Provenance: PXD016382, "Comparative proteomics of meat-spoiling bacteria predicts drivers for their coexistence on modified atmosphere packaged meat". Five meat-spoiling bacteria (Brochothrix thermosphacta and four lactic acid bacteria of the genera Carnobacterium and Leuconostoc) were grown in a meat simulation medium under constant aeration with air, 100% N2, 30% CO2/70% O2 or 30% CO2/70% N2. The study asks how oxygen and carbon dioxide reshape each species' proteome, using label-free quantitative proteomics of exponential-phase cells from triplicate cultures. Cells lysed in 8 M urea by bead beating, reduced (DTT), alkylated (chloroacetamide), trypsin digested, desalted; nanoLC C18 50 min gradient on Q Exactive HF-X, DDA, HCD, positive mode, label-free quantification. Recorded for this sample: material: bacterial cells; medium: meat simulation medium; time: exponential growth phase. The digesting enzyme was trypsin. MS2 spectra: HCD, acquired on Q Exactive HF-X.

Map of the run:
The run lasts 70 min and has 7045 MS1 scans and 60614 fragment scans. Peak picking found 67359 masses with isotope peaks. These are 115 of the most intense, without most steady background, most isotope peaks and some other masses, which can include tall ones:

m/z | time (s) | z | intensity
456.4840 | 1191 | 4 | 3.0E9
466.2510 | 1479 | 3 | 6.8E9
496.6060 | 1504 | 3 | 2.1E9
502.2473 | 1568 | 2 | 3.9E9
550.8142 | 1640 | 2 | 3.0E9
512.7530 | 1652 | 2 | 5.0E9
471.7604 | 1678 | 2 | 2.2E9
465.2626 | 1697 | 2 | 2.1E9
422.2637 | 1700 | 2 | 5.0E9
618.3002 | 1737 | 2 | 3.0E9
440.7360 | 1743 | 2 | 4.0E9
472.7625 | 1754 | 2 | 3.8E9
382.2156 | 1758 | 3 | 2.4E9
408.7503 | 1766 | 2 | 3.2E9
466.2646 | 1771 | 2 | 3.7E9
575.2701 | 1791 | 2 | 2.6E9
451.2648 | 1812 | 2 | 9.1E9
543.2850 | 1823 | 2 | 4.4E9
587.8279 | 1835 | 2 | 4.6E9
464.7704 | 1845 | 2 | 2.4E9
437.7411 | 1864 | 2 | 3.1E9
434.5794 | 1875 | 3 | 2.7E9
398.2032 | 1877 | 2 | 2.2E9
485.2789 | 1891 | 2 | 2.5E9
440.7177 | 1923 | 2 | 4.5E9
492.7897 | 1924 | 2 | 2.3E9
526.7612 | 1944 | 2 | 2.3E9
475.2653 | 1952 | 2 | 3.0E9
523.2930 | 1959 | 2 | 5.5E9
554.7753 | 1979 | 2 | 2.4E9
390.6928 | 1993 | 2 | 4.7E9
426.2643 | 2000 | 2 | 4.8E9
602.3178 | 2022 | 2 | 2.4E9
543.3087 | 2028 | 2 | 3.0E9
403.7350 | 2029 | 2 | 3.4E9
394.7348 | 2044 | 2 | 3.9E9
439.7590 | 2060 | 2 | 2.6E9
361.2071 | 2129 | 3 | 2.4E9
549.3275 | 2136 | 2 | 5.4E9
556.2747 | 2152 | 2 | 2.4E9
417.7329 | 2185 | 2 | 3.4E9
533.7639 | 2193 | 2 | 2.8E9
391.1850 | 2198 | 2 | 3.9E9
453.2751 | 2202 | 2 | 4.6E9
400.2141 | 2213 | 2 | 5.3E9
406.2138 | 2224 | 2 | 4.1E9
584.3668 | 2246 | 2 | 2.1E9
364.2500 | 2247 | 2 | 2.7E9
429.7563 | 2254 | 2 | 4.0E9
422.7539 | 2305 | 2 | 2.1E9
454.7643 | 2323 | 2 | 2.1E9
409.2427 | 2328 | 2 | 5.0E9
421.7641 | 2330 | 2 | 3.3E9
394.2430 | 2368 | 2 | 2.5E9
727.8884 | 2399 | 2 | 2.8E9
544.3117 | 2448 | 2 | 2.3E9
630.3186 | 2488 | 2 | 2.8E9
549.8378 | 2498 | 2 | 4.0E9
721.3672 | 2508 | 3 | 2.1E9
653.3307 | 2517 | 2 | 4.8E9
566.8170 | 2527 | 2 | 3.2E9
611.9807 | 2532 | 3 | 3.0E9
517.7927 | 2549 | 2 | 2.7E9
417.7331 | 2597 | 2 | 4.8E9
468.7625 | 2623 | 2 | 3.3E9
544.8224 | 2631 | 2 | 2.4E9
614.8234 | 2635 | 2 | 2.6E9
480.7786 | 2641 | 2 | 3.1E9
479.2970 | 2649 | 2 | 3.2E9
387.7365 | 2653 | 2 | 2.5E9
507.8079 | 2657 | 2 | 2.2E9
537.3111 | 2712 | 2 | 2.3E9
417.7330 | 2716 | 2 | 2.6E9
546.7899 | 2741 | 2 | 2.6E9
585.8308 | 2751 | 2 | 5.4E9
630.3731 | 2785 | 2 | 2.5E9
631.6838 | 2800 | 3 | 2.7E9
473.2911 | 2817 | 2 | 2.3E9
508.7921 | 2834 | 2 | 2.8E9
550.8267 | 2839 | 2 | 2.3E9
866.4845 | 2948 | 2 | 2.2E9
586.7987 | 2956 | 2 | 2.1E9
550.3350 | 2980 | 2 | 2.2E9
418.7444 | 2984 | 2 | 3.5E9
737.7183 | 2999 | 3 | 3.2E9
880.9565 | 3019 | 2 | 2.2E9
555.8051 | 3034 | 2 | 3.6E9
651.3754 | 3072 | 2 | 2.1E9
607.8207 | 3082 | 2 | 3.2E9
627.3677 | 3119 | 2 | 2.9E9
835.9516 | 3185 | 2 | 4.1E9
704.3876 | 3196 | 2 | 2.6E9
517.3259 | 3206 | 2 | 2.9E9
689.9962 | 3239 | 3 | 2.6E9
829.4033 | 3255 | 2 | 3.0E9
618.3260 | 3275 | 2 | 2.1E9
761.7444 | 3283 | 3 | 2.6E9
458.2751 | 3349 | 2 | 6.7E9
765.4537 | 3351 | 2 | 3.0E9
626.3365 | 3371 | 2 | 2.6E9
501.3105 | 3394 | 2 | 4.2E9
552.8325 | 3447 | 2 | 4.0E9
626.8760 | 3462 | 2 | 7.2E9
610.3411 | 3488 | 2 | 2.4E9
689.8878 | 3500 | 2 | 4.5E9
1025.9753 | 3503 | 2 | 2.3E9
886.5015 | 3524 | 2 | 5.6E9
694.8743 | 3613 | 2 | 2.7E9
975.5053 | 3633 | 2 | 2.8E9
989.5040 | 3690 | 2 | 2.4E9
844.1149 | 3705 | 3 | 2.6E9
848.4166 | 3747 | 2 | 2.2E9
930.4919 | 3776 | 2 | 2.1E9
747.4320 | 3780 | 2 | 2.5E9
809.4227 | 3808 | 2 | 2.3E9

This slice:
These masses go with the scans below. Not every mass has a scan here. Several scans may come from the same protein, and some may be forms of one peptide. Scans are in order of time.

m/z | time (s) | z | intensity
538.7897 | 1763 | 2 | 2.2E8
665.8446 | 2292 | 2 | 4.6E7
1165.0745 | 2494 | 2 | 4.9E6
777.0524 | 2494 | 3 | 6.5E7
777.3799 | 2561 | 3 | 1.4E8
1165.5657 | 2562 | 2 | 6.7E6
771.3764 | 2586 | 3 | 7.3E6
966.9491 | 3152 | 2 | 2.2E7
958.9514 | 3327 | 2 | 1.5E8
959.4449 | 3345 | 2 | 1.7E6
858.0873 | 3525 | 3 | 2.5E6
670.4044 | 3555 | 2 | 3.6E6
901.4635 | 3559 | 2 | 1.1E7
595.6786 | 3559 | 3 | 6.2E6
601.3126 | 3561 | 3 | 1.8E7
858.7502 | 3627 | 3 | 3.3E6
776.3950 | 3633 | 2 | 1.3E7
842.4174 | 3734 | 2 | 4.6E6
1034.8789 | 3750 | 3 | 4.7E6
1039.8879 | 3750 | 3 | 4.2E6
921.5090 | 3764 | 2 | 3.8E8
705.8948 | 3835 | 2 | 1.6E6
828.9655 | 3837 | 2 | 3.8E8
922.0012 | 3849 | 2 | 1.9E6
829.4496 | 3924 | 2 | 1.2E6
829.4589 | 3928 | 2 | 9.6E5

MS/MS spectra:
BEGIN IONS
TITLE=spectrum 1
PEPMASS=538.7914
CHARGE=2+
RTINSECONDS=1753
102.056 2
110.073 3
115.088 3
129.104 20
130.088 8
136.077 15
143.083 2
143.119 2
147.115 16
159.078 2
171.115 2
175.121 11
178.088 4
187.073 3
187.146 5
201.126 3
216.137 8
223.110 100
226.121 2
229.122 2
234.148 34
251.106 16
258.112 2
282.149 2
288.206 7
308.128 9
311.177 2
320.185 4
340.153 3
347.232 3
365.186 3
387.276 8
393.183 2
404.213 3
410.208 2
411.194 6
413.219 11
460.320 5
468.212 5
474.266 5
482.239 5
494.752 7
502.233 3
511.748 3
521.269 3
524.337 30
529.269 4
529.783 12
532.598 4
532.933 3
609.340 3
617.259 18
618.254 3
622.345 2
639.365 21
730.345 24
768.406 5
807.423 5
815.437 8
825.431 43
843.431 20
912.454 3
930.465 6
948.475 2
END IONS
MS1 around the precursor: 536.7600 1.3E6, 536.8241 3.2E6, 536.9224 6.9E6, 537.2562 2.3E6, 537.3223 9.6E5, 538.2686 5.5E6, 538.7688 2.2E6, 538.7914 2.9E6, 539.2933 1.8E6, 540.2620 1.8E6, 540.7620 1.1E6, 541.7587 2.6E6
Peptide matches:
1. ERTDDLISK (prob. 0.99)
Peak identities:
a1	102.056
y1-H2O	129.104
y1-NH3	130.088
y1	147.115
y2-H2O	216.137
y2	234.148
y3	347.232
y4	460.320
y8²⁺	474.266
b4	502.233
precursor-H2O²⁺	529.783
b5	617.259
b6	730.345
a7	815.437
b7	843.431
b8-H2O	912.454
b8	930.465

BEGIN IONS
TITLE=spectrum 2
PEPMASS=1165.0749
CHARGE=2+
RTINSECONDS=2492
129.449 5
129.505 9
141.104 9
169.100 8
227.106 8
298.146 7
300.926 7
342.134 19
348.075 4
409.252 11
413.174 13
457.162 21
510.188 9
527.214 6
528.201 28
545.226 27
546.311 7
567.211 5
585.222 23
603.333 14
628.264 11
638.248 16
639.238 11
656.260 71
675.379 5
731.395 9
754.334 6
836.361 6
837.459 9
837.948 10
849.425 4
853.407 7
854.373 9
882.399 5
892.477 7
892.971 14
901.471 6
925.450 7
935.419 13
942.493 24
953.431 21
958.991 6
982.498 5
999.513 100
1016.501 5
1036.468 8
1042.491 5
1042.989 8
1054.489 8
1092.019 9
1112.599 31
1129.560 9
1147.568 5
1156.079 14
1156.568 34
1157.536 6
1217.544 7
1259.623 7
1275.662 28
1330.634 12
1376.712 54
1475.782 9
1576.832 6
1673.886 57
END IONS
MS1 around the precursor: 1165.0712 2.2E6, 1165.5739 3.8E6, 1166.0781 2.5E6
Peptide matches:
1. APEDDQPTVTYIGPNGAGHYVK (prob. 0.99)
Peak identities:
a2	141.104
b2	169.100
int(PE)	227.106
b3	298.146
int(PED)	342.134
y3	409.252
b4	413.174
int(PEDD)	457.162
b5-H2O	510.188
b5	528.201
y4	546.311
int(PEDDQ)	585.222
y5	603.333
a6	628.264
b6-H2O	638.248
b6-NH3	639.238
b6	656.260
int(PTVTYI)	675.379
y7	731.395
b8-H2O	836.361
b8	854.373
y17-H2O²⁺	892.477
y17-NH3²⁺	892.971
y17²⁺	901.471
b9-H2O	935.419
y9	942.493
b9	953.431
y18²⁺	958.991
y10	999.513
y19²⁺	1016.501
b10-H2O	1036.468
b20²⁺	1042.491
b20²⁺ iso1	1042.989
b10	1054.489
b21²⁺	1092.019
y11	1112.599
y21²⁺	1129.560
precursor-H2O²⁺	1156.079
precursor-NH3²⁺	1156.568
b11	1217.544
y12	1275.662
b12	1330.634
y13	1376.712
y14	1475.782
y15	1576.832
y16	1673.886

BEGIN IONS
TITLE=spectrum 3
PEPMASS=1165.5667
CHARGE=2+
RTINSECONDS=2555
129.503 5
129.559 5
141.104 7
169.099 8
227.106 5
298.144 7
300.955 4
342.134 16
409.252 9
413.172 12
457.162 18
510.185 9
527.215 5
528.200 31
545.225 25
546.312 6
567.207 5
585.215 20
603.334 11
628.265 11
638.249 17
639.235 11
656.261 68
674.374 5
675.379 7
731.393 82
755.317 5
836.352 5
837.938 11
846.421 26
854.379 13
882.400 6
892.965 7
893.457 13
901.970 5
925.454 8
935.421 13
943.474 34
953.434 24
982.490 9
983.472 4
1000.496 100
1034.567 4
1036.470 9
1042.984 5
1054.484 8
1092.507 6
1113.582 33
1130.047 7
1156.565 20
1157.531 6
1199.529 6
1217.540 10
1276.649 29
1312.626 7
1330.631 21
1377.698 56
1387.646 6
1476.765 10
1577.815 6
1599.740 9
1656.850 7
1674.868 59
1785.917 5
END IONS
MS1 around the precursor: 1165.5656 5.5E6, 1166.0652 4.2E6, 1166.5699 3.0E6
Compared with scan 2, this peptide measures about 0.98 Da heavier. The peaks in common include that scan's b9, b10, b11, b12, y3, y4, y5 and y7. Moved by the same mass, divided by the ion's charge: scan 2's b20²⁺ to 1042.984, b21²⁺ to 1092.507, y9 to 943.474, y10 to 1000.496, y11 to 1113.582.
Peptide matches:
1. APEDDQPTVTYIGPN(deam)GAGHYVK (prob. 0.99)
Peak identities:
a2	141.104
b2	169.099
int(PE)	227.106
b3	298.144
int(PED)	342.134
y3	409.252
b4	413.172
int(PEDD)	457.162
b5-H2O	510.185
b5	528.200
y4	546.312
y5	603.334
a6	628.265
b6-H2O	638.249
b6-NH3	639.235
b6	656.261
y6	674.374
int(PTVTYI)	675.379
y7	731.393
b8-H2O	836.352
y16²⁺	837.938
y8	846.421
y17-H2O²⁺	892.965
y17-NH3²⁺	893.457
y17²⁺	901.970
b9-H2O	935.421
y9	943.474
b9	953.434
y10-NH3	983.472
y10	1000.496
b10-H2O	1036.470
b20²⁺	1042.984
b10	1054.484
b21²⁺	1092.507
y11	1113.582
y21²⁺	1130.047
precursor-H2O²⁺	1156.565
b11-H2O	1199.529
b11	1217.540
y12	1276.649
b12-H2O	1312.626
b12	1330.631
y13	1377.698
b13	1387.646
y14	1476.765
y15	1577.815
b15	1599.740
y16-H2O	1656.850
y16	1674.868
y17-NH3	1785.917

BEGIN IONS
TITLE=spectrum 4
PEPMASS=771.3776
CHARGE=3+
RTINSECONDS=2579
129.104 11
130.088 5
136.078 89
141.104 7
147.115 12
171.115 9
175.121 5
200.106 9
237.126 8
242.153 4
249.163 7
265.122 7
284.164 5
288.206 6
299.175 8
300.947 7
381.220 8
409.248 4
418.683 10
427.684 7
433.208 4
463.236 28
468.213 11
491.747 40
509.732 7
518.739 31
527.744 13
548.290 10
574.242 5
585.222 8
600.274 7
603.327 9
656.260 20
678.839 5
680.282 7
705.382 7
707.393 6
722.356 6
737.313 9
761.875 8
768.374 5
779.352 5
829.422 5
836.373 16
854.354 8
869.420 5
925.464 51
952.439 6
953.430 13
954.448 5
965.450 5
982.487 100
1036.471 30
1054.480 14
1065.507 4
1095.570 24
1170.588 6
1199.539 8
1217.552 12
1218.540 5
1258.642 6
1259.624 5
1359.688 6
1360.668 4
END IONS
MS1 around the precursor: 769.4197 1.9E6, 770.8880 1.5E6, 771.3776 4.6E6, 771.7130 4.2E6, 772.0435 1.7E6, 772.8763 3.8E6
Peptide matches:
1. APEDDQPTVTYIGPN(-nh3)GAGHYVK (prob. 0.35)
Peak identities:
y1-H2O	129.104
y1-NH3	130.088
imm. Y	136.078
a2	141.104
y1	147.115
int(IG)	171.115
int(TY-CO)	237.126
int(TY)	265.122
y3	409.248
y9²⁺	463.236
y10²⁺	491.747
y11²⁺	548.290
int(PEDDQ)	585.222
y5	603.327
b6	656.260
b8	854.354
y9	925.464
b19²⁺	952.439
b9	953.430
y10-NH3	965.450
y10	982.487
b10-H2O	1036.471
b10	1054.480
y11	1095.570
b11-H2O	1199.539
b11	1217.552
y12	1258.642
y13	1359.688

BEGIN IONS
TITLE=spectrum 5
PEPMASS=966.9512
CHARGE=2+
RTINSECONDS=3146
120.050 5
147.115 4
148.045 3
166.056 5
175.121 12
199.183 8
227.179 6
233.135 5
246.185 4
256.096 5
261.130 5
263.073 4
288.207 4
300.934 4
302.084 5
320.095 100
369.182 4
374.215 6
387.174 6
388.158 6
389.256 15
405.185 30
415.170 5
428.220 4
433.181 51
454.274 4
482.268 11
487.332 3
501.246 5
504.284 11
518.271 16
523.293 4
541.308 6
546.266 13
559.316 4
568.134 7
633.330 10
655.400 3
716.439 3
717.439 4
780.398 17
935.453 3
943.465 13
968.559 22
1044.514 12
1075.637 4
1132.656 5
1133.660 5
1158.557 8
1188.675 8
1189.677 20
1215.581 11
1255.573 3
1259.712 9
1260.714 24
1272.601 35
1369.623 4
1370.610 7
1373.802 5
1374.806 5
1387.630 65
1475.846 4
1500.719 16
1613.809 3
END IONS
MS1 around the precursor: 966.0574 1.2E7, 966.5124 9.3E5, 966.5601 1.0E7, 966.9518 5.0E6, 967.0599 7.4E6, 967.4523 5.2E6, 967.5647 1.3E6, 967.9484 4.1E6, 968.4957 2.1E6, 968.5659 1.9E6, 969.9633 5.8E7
Peptide matches:
1. GDM(ox)LIDGGNTYFEDTIR (prob. 0.99)
Peak identities:
y1	175.121
int(M(ox)L-CO)	233.135
b3-CH4SO	256.096
int(M(ox)L)	261.130
int(DM(ox))	263.073
y2	288.207
b3-H2O	302.084
b3	320.095
b4-CH4SO	369.182
int(M(ox)LI)	374.215
y3	389.256
a4	405.185
b4-H2O	415.170
b4	433.181
b5-CH4SO	482.268
y4	504.284
a5	518.271
b5	546.266
y5	633.330
y6	780.398
y7	943.465
y8	1044.514
y9	1158.557
y10	1215.581
y11-NH3	1255.573
y11	1272.601
y12-H2O	1369.623
y12-NH3	1370.610
y12	1387.630
y13	1500.719
y14	1613.809
Looks chimeric with: LLGSSTIAGGGSTLTQQLVK [z=2] - y1 147.115, b2 227.179, y2 246.185, y4 487.332, b6 559.316, y6 716.439, y12 1188.675, y13 1259.712

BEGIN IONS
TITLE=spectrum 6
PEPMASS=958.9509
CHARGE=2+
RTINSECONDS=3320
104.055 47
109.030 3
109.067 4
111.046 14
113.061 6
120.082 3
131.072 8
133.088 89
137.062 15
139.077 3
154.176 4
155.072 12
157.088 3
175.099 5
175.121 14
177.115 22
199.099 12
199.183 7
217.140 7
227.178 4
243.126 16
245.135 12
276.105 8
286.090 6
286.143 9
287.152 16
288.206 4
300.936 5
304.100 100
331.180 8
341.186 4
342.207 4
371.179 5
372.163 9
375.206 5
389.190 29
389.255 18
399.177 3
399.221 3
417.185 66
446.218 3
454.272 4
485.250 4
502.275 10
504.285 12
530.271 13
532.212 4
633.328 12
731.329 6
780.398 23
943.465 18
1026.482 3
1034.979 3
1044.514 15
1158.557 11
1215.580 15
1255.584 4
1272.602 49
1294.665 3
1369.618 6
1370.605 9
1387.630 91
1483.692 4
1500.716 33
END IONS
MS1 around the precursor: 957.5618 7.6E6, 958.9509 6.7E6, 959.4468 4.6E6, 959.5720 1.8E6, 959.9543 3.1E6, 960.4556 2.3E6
Relative to scan 5, this peptide measures about 16.00 Da lighter. Shared peaks include scan 5's y6, y7, y8, y9, y10, y11, y12 and y13. Moved by the same mass: that scan's b3 to 304.100, b4 to 417.185, b5 to 530.271.
Peptide matches:
1. GDMLIDGGNTYFEDTIR (prob. 0.99)
Peak identities:
imm. M	104.055
imm. F	120.082
y1	175.121
int(LI-CO)	199.183
int(ML-CO)	217.140
int(LI)	227.178
int(ML)	245.135
a3	276.105
b3-H2O	286.090
int(IDG)	286.143
y2	288.206
b3	304.100
int(LID)	342.207
a4	389.190
y3	389.255
b4-H2O	399.177
b4	417.185
a5	502.275
y4	504.285
b5	530.271
y5	633.328
y6	780.398
y7	943.465
y8	1044.514
y9	1158.557
y10	1215.580
y11-NH3	1255.584
y11	1272.602
y12-H2O	1369.618
y12-NH3	1370.605
y12	1387.630
y13-NH3	1483.692
y13	1500.716

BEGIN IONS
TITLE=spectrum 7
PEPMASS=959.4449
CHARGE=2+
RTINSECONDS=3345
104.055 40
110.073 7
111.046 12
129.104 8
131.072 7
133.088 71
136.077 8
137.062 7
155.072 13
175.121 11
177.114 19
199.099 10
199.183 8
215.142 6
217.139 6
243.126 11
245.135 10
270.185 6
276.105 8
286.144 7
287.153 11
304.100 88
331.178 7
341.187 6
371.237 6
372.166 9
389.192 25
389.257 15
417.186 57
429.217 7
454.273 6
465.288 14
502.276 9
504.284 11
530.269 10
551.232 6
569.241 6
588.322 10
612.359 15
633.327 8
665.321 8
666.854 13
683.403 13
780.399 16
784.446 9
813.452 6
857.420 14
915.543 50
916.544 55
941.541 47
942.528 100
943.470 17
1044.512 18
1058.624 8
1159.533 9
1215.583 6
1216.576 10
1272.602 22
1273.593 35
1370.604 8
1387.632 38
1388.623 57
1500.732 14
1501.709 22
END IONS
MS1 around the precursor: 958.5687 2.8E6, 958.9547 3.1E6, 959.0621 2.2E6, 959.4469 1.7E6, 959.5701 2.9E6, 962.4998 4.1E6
Against scan 6, this peptide measures about 0.99 Da heavier. Shared peaks include scan 6's b5, y1, y3, y4, y5, y6, y7 and y8. Moved by the same mass: scan 6's y9 to 1159.533, y10 to 1216.576, y11 to 1273.593, y12 to 1388.623, y13 to 1501.709.
Peptide matches:
1. GDMLIDGGN(deam)TYFEDTIR (prob. 0.85)
2. GDMLIDGGNTYFEDTIR selected as M+1 (prob. 0.10)
A deamidated peptide is hard to tell from a heavier isotope of the unmodified one.
Peak identities for the leading candidate:
imm. M	104.055
imm. Y	136.077
y1	175.121
a3	276.105
int(IDG)	286.144
b3	304.100
a4	389.192
y3	389.257
b4	417.186
a5	502.276
y4	504.284
b5	530.269
y5	633.327
y6	780.399
y7	943.470
y8	1044.512
y9	1159.533
y10	1216.576
y11	1273.593
y12-H2O	1370.604
y12	1388.623
y13	1501.709

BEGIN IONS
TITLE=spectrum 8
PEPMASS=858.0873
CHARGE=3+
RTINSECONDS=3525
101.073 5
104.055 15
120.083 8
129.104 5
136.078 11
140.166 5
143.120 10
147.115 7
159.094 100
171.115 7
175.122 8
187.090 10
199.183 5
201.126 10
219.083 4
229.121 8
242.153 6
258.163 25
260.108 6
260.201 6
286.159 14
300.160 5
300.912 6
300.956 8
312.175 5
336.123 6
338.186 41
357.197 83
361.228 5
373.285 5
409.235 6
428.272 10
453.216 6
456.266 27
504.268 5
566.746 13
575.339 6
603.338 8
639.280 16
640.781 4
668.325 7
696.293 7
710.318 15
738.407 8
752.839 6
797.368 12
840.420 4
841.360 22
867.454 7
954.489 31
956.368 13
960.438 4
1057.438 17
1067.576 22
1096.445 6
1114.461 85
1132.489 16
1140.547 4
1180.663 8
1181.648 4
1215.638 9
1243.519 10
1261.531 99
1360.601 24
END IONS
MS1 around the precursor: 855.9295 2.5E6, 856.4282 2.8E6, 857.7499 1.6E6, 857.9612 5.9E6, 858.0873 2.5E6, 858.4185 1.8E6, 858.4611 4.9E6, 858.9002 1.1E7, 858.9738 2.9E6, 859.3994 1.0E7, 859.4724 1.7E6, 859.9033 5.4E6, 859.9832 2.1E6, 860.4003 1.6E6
Peptide matches:
1. M(ox)VHNGIEYGDMQLISESYDILK selected as M+1 (prob. 0.95)
2. MVH(ox)NGIEYGDMQLISESYDILK selected as M+1 (prob. 0.05)
Positional isomers that this scan does not fully resolve.
Peak identities for the leading candidate:
imm. Q	101.073
imm. M	104.055
y1-H2O	129.104
imm. Y	136.078
y1	147.115
y2	260.201
int(GIE)	300.160
int(YGD)	336.123
y3	373.285
b10²⁺	566.746
b6	668.325
b12²⁺	696.293
y6	738.407
b13²⁺	752.839
b7	797.368
y7	867.454
y8	954.489
b8	960.438
y9	1067.576
b10-H2O	1114.461
b10	1132.489
y10	1180.663

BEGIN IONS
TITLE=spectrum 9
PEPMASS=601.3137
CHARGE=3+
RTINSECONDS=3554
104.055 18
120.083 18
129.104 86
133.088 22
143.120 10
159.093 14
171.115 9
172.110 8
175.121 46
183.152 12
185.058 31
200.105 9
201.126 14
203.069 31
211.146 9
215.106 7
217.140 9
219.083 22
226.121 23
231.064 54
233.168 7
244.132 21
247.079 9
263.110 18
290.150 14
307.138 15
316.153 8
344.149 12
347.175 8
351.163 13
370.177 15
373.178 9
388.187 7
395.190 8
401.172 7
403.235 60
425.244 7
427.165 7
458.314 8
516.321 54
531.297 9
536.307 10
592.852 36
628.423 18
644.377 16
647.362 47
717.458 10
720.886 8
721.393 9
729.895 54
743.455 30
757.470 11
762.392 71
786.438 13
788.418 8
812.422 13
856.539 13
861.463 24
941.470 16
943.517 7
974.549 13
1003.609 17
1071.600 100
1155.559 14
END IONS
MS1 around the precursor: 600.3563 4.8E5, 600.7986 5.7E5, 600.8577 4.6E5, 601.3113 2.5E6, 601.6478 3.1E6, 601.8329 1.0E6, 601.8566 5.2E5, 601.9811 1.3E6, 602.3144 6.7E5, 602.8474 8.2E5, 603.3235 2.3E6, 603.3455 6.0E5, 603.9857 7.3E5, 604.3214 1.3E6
Peptide matches:
1. DDLGSDKPIVDMILDR (prob. 0.99)
Peak identities:
imm. M	104.055
int(LG-CO)	143.120
int(LG)	171.115
y1	175.121
int(PI-CO)	183.152
a2	203.069
int(PI)	211.146
int(VD)	215.106
int(DM-CO)	219.083
b2	231.064
int(DK)	244.132
int(DM)	247.079
y2	290.150
a3	316.153
b3	344.149
a4	373.178
int(GSDK)	388.187
b4	401.172
y3	403.235
int(PIVD)	425.244
y4	516.321
y9²⁺	536.307
y5	647.362
y13-H2O²⁺	720.886
y13-H2O²⁺ iso1	721.393
y13²⁺	729.895
y6	762.392
y14²⁺	786.438
y7	861.463
b9	941.470
y8	974.549
y9	1071.600
b11	1155.559
Looks chimeric with: QAFIDGILLGR [z=2] - b2 200.105, b3 347.175, y4 458.314, y6 628.423, y7 743.455, y8 856.539, y9 1003.609

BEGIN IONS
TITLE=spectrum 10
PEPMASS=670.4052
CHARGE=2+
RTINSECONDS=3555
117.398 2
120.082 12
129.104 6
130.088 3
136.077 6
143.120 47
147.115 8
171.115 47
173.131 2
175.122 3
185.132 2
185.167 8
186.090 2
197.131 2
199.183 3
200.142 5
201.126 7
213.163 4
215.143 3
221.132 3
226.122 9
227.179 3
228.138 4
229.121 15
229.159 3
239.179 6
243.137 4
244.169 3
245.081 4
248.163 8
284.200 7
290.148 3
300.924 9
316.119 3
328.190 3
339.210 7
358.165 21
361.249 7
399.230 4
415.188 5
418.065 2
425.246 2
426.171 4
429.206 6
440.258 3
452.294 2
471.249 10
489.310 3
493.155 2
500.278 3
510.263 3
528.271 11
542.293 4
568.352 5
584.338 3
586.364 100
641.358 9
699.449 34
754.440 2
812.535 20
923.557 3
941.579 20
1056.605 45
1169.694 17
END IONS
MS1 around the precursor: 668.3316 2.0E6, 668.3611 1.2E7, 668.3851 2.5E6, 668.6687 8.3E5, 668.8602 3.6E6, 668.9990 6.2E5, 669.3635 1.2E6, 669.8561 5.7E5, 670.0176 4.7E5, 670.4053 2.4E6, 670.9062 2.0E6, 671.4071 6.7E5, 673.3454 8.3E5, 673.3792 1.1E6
Peptide matches:
1. AVIDELLPQLTK (prob. 0.99)
Peak identities:
y1-H2O	129.104
y1-NH3	130.088
a2	143.120
y1	147.115
b2	171.115
int(VI-CO)	185.167
int(LT-H2O)	197.131
int(LL-CO)	199.183
int(ID-CO)	201.126
int(VI)	213.163
int(LT)	215.143
int(PQ)	226.122
int(LL)	227.179
int(ID)	229.121
int(EL)	243.137
int(DE)	245.081
y2	248.163
b3	284.200
int(VID)	328.190
int(LPQ)	339.210
int(IDE)	358.165
y3	361.249
b4	399.230
int(PQLT)	440.258
int(LLPQ)	452.294
int(IDEL)	471.249
y4	489.310
a5	500.278
b5-H2O	510.263
b5	528.271
y5-H2O	568.352
y5	586.364
b6	641.358
y6	699.449
b7	754.440
y7	812.535
y8	941.579
y9	1056.605
y10	1169.694

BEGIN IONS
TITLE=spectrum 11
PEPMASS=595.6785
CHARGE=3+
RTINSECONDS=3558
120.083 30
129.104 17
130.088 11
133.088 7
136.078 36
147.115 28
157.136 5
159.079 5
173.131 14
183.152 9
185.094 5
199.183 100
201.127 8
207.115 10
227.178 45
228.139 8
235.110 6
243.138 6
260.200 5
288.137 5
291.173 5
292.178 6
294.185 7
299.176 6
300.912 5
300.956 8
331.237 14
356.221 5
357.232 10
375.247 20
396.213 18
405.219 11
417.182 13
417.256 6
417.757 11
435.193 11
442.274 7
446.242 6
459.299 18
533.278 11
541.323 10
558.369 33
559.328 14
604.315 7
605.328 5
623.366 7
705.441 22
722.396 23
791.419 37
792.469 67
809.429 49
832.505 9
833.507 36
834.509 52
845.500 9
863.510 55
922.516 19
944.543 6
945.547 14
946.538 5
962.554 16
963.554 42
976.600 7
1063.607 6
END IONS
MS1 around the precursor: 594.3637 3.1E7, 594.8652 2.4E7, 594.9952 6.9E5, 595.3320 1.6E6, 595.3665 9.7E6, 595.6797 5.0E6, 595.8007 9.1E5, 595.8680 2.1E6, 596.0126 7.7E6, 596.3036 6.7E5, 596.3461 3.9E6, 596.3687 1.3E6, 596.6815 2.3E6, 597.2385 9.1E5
Peptide matches:
1. KFVPSYSIASFVQAIK (prob. 0.99)
Peak identities:
imm. F	120.083
y1-H2O	129.104
y1-NH3	130.088
imm. Y	136.078
y1	147.115
int(AS)	159.079
int(SI-CO)	173.131
int(PS)	185.094
int(SI)	201.127
int(SF-CO)	207.115
b4-NH3²⁺	228.139
int(SF)	235.110
y2	260.200
int(VQA)	299.176
y3	331.237
b3-H2O	357.232
b3	375.247
b7-H2O²⁺	396.213
b7²⁺	405.219
int(PSYS)	435.193
y4-NH3	442.274
y4	459.299
b5-H2O	541.323
y5	558.369
b5	559.328
b11-H2O²⁺	605.328
y6	705.441
b6	722.396
b7-H2O	791.419
y7	792.469
b7	809.429
y8-H2O	845.500
y8	863.510
b8	922.516
y9	976.600

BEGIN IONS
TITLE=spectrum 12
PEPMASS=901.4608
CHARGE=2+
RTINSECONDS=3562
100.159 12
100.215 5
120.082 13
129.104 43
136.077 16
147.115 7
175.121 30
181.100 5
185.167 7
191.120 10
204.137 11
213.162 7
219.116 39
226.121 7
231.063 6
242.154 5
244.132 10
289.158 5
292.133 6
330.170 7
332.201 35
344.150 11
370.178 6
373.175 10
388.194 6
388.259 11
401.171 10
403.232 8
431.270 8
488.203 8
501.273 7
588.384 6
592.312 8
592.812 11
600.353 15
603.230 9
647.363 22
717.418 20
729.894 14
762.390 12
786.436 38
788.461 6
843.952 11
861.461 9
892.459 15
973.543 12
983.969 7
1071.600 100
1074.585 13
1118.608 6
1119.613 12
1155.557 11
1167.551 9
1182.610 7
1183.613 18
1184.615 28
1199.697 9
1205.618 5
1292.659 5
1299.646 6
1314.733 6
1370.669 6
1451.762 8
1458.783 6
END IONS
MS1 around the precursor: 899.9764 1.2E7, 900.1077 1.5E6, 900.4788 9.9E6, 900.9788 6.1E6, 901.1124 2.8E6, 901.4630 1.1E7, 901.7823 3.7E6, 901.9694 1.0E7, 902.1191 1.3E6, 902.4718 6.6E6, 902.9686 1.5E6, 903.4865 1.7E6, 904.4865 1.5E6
The same neutral mass as scan 9, at another charge and at about the same time. The peaks in common include scan 9's y1, y3, y5, y6, y7, y9, y13²⁺ and y14²⁺.
Peptide matches:
1. DDLGSDKPIVDMILDR (prob. 0.90)
Peak identities:
y1	175.121
int(IV-CO)	185.167
int(IV)	213.162
b2	231.063
int(DK)	244.132
b3	344.150
a4	373.175
b4	401.171
y3	403.232
b5	488.203
y10²⁺	600.353
b6	603.230
y5	647.363
y13²⁺	729.894
y6	762.390
y14²⁺	786.436
y15²⁺	843.952
y7	861.461
precursor-H2O²⁺	892.459
y9	1071.600
b11	1155.557
y10	1199.697
y11	1314.733
y13	1458.783
Looks chimeric with: AFIVADPGM(ox)VQFGFVGK [z=2] - y1 147.115, y2 204.137, b2 219.116, b3 332.201, b4 431.270, y11 1182.610, b12 1292.659

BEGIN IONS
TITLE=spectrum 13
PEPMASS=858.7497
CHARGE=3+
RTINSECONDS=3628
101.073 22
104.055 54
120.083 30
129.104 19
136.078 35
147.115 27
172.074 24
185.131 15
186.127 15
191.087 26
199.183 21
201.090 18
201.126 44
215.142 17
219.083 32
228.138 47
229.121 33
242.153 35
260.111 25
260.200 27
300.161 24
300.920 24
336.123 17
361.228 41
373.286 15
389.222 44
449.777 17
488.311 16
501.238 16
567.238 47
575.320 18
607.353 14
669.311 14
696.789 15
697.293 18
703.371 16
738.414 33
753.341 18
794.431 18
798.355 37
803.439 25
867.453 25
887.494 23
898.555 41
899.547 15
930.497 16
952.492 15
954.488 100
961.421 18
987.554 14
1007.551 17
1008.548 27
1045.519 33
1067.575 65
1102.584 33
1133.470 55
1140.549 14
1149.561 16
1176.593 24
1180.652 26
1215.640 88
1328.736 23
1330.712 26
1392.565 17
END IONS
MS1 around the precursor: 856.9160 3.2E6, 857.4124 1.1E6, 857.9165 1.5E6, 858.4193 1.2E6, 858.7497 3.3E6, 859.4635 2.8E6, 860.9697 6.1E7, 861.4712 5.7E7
Peptide matches:
1. MVHN(deam)GIEYGDM(ox)QLISESYDILK selected as M+2 (prob. 0.80)
2. MVHNGIEYGDM(ox)Q(deam)LISESYDILK selected as M+2 (prob. 0.10)
Peak identities for the leading candidate:
imm. Q	101.073
imm. M	104.055
y1-H2O	129.104
imm. Y	136.078
y1	147.115
y2	260.200
int(GIE)	300.161
int(YGD)	336.123
y3	373.286
y4	488.311
b12²⁺	696.789
b12²⁺ iso1	697.293
y6	738.414
b13²⁺	753.341
y7	867.453
y8	954.488
b17²⁺	961.421
y18²⁺	1045.519
y9	1067.575
y10	1180.652
b12	1392.565

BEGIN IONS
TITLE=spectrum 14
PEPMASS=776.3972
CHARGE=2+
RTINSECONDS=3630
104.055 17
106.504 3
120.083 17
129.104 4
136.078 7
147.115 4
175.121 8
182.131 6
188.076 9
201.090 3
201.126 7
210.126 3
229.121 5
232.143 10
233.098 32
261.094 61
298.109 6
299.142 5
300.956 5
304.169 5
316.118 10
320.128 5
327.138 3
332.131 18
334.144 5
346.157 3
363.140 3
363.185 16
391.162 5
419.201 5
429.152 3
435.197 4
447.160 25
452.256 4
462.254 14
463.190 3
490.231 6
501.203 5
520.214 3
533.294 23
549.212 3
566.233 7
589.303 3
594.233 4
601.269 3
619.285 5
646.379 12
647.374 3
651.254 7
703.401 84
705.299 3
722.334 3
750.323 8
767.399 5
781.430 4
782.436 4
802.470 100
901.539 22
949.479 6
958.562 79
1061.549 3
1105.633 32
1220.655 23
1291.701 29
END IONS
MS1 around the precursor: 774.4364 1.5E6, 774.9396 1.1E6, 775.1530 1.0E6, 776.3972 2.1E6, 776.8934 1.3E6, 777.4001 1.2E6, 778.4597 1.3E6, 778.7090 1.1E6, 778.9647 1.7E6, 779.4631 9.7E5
Peptide matches:
1. MEADFGVVGLAVMGR (prob. 0.99)
Peak identities:
imm. M	104.055
imm. F	120.083
y1	175.121
int(EA)	201.090
y2	232.143
a2	233.098
b2	261.094
int(EAD-H2O)	298.109
int(FGV)	304.169
int(EAD)	316.118
int(DFG)	320.128
b3	332.131
int(ADF)	334.144
y3-NH3	346.157
y3	363.185
int(DFGV)	419.201
b4-H2O	429.152
b4	447.160
y4	462.254
int(EADF)	463.190
y5	533.294
a5	566.233
b5	594.233
y6	646.379
b6	651.254
y7	703.401
b7	750.323
y8	802.470
y9	901.539
y10	958.562
y11	1105.633
y12	1220.655
y13	1291.701

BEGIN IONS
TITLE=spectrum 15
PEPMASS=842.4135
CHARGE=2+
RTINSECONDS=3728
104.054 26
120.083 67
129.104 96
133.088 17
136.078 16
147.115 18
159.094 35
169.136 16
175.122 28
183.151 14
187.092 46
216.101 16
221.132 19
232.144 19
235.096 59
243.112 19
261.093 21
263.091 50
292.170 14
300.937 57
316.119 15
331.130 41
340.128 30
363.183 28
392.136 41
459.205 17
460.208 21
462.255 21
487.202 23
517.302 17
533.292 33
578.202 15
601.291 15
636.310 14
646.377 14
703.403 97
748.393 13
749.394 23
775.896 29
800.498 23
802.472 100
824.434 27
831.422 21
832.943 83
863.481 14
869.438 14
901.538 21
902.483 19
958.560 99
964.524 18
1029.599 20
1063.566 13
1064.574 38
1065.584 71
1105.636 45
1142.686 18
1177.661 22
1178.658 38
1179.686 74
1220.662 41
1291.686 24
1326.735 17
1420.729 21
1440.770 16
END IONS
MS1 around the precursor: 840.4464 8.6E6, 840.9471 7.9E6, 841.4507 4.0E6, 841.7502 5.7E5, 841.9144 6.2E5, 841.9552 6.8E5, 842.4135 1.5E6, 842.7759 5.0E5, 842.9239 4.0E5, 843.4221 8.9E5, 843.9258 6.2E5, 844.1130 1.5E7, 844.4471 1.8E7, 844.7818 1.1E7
Peptide matches:
1. MMEADFGVVGLAVMGR selected as M+1 (prob. 0.90)
Peak identities:
imm. M	104.054
imm. F	120.083
y1	175.122
y2	232.144
a2	235.096
int(ME)	261.093
b2	263.091
int(EAD)	316.119
y3	363.183
b3	392.136
y4	462.255
y5	533.292
b5	578.202
y6	646.377
y7	703.403
y8	802.472
y9	901.538
y10	958.560
y11	1105.636
y12	1220.662
y13	1291.686
y14	1420.729

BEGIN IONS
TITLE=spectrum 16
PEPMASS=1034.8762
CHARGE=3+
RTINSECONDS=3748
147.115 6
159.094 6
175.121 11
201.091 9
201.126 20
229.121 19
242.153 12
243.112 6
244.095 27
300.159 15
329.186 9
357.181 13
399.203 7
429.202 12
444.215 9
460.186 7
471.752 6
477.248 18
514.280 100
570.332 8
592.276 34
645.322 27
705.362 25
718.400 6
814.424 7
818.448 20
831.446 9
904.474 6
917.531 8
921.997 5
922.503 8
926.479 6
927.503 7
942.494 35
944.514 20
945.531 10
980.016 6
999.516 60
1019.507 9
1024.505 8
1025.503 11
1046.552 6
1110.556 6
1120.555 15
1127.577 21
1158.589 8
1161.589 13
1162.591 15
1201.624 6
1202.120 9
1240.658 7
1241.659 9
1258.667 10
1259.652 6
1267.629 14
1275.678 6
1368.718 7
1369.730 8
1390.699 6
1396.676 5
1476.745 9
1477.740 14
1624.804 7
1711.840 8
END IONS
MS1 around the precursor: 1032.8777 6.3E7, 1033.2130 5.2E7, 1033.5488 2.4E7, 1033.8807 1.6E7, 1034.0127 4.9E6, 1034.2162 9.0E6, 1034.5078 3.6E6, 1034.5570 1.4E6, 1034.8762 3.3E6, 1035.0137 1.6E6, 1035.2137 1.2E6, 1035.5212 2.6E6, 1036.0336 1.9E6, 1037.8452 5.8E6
Peptide matches:
1. LAQSGINFIGMGVSGGELGALQGPSLMPGGQR selected as M+3 (prob. 0.85)
Peak identities:
y1	175.121
int(LGA)	242.153
int(GGQ)	243.112
int(GGE)	244.095
int(GEL)	300.159
int(GGEL)	357.181
y9²⁺	471.752
y5	514.280
b6	570.332
y6	645.322
b8-NH3	814.424
b8	831.446
b9-NH3	927.503
y9	942.494
y10	999.516
y11-NH3	1110.556
y11	1127.577
y12	1240.658
y12 iso1	1241.659
y14	1368.718
y14 iso1	1369.730

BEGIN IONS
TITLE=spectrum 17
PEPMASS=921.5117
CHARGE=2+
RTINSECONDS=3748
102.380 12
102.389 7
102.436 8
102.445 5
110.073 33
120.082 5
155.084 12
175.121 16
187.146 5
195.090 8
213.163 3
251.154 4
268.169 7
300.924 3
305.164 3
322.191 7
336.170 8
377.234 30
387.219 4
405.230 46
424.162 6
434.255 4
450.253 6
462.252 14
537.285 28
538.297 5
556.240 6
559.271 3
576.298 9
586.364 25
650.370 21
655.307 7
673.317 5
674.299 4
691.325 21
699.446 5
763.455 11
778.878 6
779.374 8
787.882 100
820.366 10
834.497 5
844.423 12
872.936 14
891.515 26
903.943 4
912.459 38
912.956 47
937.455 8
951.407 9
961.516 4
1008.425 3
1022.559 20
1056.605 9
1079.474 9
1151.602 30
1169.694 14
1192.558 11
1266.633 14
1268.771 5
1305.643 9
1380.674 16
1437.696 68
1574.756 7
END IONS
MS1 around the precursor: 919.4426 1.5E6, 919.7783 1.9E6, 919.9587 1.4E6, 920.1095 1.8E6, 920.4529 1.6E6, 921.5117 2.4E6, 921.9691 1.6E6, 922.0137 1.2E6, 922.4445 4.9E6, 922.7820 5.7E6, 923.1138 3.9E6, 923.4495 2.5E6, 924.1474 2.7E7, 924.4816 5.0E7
Compared with scan 10, the neutral mass is about 502.21 Da heavier. Recurring here: that scan's y5, y6, y9 and y10. Shifted by that mass: scan 10's b2 to 673.317 (b8 here).
Peptide matches:
1. AGTGTDAVIDELLPQLTK (prob. 0.90)
Peak identities:
b7-H2O	556.240
y5	586.364
b8-H2O	655.307
b8	673.317
y6	699.446
y9	1056.605
y10	1169.694
y11	1268.771

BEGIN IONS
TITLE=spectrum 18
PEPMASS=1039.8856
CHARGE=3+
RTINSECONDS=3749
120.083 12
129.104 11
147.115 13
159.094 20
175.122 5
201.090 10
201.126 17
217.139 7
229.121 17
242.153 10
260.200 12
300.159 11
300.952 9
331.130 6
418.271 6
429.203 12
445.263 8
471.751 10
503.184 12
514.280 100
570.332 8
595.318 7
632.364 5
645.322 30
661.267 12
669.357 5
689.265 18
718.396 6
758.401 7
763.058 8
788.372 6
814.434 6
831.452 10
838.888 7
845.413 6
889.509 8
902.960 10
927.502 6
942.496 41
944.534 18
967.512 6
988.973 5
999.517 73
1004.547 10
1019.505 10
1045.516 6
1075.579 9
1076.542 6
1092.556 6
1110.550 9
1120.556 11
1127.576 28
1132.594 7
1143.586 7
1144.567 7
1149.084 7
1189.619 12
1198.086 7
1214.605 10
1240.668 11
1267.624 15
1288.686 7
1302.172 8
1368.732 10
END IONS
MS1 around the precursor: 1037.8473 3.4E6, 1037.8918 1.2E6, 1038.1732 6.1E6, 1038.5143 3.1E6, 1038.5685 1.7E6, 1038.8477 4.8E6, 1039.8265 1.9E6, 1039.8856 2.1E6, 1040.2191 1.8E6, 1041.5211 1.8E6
Peptide matches:
1. LAQSGINFIGM(ox)GVSGGELGALQGPSLMPGGQR selected as M+2 (prob. 0.90)
Peak identities:
imm. F	120.083
y1	175.122
int(SL)	201.126
int(LQ)	242.153
int(GEL)	300.159
int(SGGE)	331.130
y9²⁺	471.751
y5	514.280
b6	570.332
y6	645.322
y7	758.401
b8	831.452
b9-NH3	927.502
y9	942.496
b9	944.534
y10	999.517
y11-NH3	1110.550
y11	1127.576
y12	1240.668
y14	1368.732

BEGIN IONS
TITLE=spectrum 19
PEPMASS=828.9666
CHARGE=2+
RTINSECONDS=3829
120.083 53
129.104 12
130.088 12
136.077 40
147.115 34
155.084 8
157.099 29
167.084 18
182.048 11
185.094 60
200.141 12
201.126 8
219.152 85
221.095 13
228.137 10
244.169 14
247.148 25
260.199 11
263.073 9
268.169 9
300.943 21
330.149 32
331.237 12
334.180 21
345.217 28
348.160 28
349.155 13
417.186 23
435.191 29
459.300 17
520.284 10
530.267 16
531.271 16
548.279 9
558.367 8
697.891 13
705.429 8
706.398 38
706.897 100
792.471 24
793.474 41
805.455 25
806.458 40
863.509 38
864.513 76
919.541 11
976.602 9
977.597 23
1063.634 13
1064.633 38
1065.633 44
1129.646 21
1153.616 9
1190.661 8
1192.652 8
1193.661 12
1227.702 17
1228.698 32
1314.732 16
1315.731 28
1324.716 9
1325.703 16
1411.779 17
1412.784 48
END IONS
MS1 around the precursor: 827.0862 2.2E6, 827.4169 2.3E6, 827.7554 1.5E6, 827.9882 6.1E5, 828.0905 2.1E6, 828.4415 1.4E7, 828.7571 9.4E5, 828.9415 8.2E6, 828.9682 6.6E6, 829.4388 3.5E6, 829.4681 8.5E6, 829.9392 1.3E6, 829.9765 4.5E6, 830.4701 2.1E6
Relative to scan 11, this peptide measures about 128.10 Da lighter. Shared peaks include that scan's y2, y3, y4, y5, y6, y7, y8 and y9. Moved by the same mass: scan 11's b3 to 247.148 (b2 here).
Peptide matches:
1. FVPSYSIASFVQAIK (prob. 0.99)
Peak identities:
imm. F	120.083
y1-H2O	129.104
y1-NH3	130.088
imm. Y	136.077
y1	147.115
a2	219.152
b2	247.148
y2	260.199
int(PSY-H2O)	330.149
y3	331.237
int(SFV)	334.180
int(PSY)	348.160
int(PSYS)	435.191
y4	459.300
int(PSYSI)	548.279
y5	558.367
y6	705.429
y7	792.471
y8	863.509
y9	976.602
y10	1063.634

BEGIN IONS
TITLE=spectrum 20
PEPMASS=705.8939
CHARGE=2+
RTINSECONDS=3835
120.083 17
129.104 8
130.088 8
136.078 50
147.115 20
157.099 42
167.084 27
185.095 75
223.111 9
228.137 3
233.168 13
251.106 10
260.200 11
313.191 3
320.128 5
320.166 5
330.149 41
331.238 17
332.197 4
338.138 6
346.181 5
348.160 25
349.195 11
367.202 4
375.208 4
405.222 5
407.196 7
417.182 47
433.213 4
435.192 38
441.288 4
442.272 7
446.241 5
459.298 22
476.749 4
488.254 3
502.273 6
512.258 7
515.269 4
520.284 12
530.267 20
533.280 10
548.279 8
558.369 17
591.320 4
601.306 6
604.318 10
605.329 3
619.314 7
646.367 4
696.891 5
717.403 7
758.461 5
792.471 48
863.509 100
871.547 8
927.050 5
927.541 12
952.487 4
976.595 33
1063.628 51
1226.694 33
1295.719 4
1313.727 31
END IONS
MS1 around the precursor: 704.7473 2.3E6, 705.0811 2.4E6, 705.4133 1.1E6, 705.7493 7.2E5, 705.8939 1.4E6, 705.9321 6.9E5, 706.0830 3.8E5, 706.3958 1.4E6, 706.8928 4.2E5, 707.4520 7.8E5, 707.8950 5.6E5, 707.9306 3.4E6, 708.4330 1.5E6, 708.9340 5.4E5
Compared with scan 19, this peptide measures about 246.15 Da lighter. The two peak together, so the shorter may have broken off the longer in the ion source. The peaks in common include that scan's y2, y3, y4, y5, y7, y8, y9 and y10.
Peptide matches:
1. PSYSIASFVQAIK (prob. 0.99)
Peak identities:
imm. F	120.083
y1-H2O	129.104
y1-NH3	130.088
imm. Y	136.078
y1	147.115
a2	157.099
b2-H2O	167.084
b2	185.095
int(SY-CO)	223.111
int(VQ)	228.137
int(SY)	251.106
y2	260.200
int(QAI)	313.191
int(SYS-H2O)	320.128
a3	320.166
b3-H2O	330.149
y3	331.238
int(SYS)	338.138
b3	348.160
int(FVQ)	375.208
a4	407.196
b4-H2O	417.182
b4	435.192
y4-H2O	441.288
y4-NH3	442.272
y4	459.298
a5	520.284
b5-H2O	530.267
b5	548.279
y5	558.369
a6	591.320
b6-H2O	601.306
b6	619.314
precursor-H2O²⁺	696.891
y7	792.471
y8	863.509
b9	952.487
y9	976.595
y10	1063.628
y11	1226.694
y12-H2O	1295.719
y12	1313.727

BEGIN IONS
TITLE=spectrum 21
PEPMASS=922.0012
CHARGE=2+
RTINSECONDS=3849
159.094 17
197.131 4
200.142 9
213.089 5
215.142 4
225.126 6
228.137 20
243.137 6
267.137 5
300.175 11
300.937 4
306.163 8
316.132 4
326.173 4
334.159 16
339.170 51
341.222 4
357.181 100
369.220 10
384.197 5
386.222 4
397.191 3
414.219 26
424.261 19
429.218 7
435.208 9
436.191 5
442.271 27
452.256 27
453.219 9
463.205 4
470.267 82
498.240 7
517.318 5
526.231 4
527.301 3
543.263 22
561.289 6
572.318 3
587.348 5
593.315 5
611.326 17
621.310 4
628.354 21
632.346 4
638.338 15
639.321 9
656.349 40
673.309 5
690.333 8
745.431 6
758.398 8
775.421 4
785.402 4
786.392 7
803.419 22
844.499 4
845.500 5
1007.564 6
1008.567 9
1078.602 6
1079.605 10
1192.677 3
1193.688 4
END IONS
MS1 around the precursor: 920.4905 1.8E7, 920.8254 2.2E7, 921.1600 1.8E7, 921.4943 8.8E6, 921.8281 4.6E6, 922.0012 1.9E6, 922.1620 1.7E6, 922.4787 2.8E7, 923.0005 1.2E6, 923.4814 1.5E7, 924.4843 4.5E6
Peptide matches: no reliable match

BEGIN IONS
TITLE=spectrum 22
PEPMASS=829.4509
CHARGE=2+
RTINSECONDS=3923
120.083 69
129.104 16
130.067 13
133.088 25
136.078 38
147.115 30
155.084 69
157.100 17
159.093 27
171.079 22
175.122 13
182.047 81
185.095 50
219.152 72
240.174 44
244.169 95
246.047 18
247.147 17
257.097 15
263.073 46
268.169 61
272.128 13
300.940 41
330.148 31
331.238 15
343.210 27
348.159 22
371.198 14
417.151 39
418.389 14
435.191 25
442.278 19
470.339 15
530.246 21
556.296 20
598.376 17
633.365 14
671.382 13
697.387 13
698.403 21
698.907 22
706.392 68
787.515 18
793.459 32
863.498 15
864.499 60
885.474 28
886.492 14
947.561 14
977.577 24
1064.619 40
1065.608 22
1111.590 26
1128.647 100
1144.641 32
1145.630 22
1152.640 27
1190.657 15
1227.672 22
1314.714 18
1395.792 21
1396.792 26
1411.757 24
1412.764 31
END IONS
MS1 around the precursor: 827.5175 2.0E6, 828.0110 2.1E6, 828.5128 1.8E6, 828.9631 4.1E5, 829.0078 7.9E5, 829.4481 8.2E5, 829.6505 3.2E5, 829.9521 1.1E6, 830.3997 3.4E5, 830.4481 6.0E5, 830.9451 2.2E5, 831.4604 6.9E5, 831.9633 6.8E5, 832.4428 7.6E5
Relative to scan 19, this peptide measures about 0.97 Da heavier. Recurring here: that scan's b2, y1 and y3. Moved by the same mass: scan 19's y9 to 977.577, y10 to 1064.619.
Peptide matches:
1. FVPSYSIASFVQ(deam)AIK (prob. 0.95)
Peak identities:
imm. F	120.083
y1-H2O	129.104
imm. Y	136.078
y1	147.115
a2	219.152
b2	247.147
int(PSY-H2O)	330.148
y3	331.238
int(PSY)	348.159
int(PSYS)	435.191
y13-H2O²⁺	697.387
y13²⁺	706.392
y7	793.459
y8	864.499
y9	977.577
y10	1064.619
y11	1227.672
y12	1314.714
y13	1411.757
y13 iso1	1412.764

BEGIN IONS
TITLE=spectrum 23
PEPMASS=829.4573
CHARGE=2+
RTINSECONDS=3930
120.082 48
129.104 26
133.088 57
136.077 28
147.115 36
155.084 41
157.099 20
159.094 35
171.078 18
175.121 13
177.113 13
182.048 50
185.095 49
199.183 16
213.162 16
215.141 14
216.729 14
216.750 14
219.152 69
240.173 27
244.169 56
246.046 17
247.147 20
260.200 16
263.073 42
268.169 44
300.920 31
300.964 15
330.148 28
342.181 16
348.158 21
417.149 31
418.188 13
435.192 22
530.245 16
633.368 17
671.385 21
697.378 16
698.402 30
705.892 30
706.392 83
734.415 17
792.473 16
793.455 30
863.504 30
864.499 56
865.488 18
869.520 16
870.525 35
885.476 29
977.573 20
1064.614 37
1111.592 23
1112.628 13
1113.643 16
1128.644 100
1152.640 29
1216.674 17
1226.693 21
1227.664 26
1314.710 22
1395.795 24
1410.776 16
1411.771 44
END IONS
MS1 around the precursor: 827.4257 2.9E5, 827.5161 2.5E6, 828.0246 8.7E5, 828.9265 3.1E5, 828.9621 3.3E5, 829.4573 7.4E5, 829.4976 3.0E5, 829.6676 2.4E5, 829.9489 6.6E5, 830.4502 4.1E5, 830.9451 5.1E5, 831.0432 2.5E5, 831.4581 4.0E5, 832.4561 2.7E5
Same precursor as scan 22 and at about the same time. Shared peaks include scan 22's y7, y8, y9, y10, y11, y12, y13 and y13²⁺.
Peptide matches:
1. FVPSYSIASFVQ(deam)AIK (prob. 0.90)
Peak identities:
imm. F	120.082
y1-H2O	129.104
imm. Y	136.077
y1	147.115
a2	219.152
b2	247.147
y2	260.200
int(PSY-H2O)	330.148
int(PSY)	348.158
int(PSYS)	435.192
y13-H2O²⁺	697.378
y13²⁺	706.392
y7	793.455
y8	864.499
y9	977.573
y10	1064.614
y11	1227.664
y12	1314.710
y13	1411.771

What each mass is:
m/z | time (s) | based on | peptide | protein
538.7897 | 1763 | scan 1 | ERTDDLISK | gndA
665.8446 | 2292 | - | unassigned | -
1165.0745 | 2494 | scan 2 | APEDDQPTVTYIGPNGAGHYVK | gndA
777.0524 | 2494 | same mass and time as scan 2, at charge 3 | APEDDQPTVTYIGPNGAGHYVK | gndA
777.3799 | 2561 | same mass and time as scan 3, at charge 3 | APEDDQPTVTYIGPN(deam)GAGHYVK | gndA
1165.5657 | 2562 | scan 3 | APEDDQPTVTYIGPN(deam)GAGHYVK | gndA
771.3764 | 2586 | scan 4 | APEDDQPTVTYIGPN(-nh3)GAGHYVK (only a guess) | gndA, if the peptide is right
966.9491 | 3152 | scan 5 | GDM(ox)LIDGGNTYFEDTIR | gndA
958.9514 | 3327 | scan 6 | GDMLIDGGNTYFEDTIR | gndA
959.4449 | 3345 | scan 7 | GDMLIDGGN(deam)TYFEDTIR | gndA
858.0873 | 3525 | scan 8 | M(ox)VHNGIEYGDMQLISESYDILK selected as M+1 (site uncertain) | gndA
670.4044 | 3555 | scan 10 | AVIDELLPQLTK | gndA
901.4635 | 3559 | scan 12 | DDLGSDKPIVDMILDR | a variant or close relative of gndA
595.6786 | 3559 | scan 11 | KFVPSYSIASFVQAIK | gndA
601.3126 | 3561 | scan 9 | DDLGSDKPIVDMILDR | a variant or close relative of gndA
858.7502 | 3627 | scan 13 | MVHN(deam)GIEYGDM(ox)QLISESYDILK selected as M+2 (uncertain) | gndA
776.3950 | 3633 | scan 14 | MEADFGVVGLAVMGR | gndA
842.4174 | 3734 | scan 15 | MMEADFGVVGLAVMGR selected as M+1 | gndA
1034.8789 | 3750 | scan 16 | LAQSGINFIGMGVSGGELGALQGPSLMPGGQR selected as M+3 | gndA
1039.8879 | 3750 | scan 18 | LAQSGINFIGM(ox)GVSGGELGALQGPSLMPGGQR selected as M+2 | gndA
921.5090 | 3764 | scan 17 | AGTGTDAVIDELLPQLTK | gndA
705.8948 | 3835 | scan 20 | PSYSIASFVQAIK | gndA
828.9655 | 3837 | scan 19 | FVPSYSIASFVQAIK | gndA
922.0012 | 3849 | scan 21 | unassigned | -
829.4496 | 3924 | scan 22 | FVPSYSIASFVQ(deam)AIK | gndA
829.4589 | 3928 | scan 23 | FVPSYSIASFVQ(deam)AIK | gndA

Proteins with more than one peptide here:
- Scans 1, 2, 3, 5, 6, 7, 8, 9, 10, 11, 12, 13, 14, 15, 16, 17, 18, 19, 20, 22 and 23: 13 peptides of 6-phosphogluconate dehydrogenase, decarboxylating (gndA, A0A9Q3SYH7) or of its close relatives. Scan 4 may belong here too.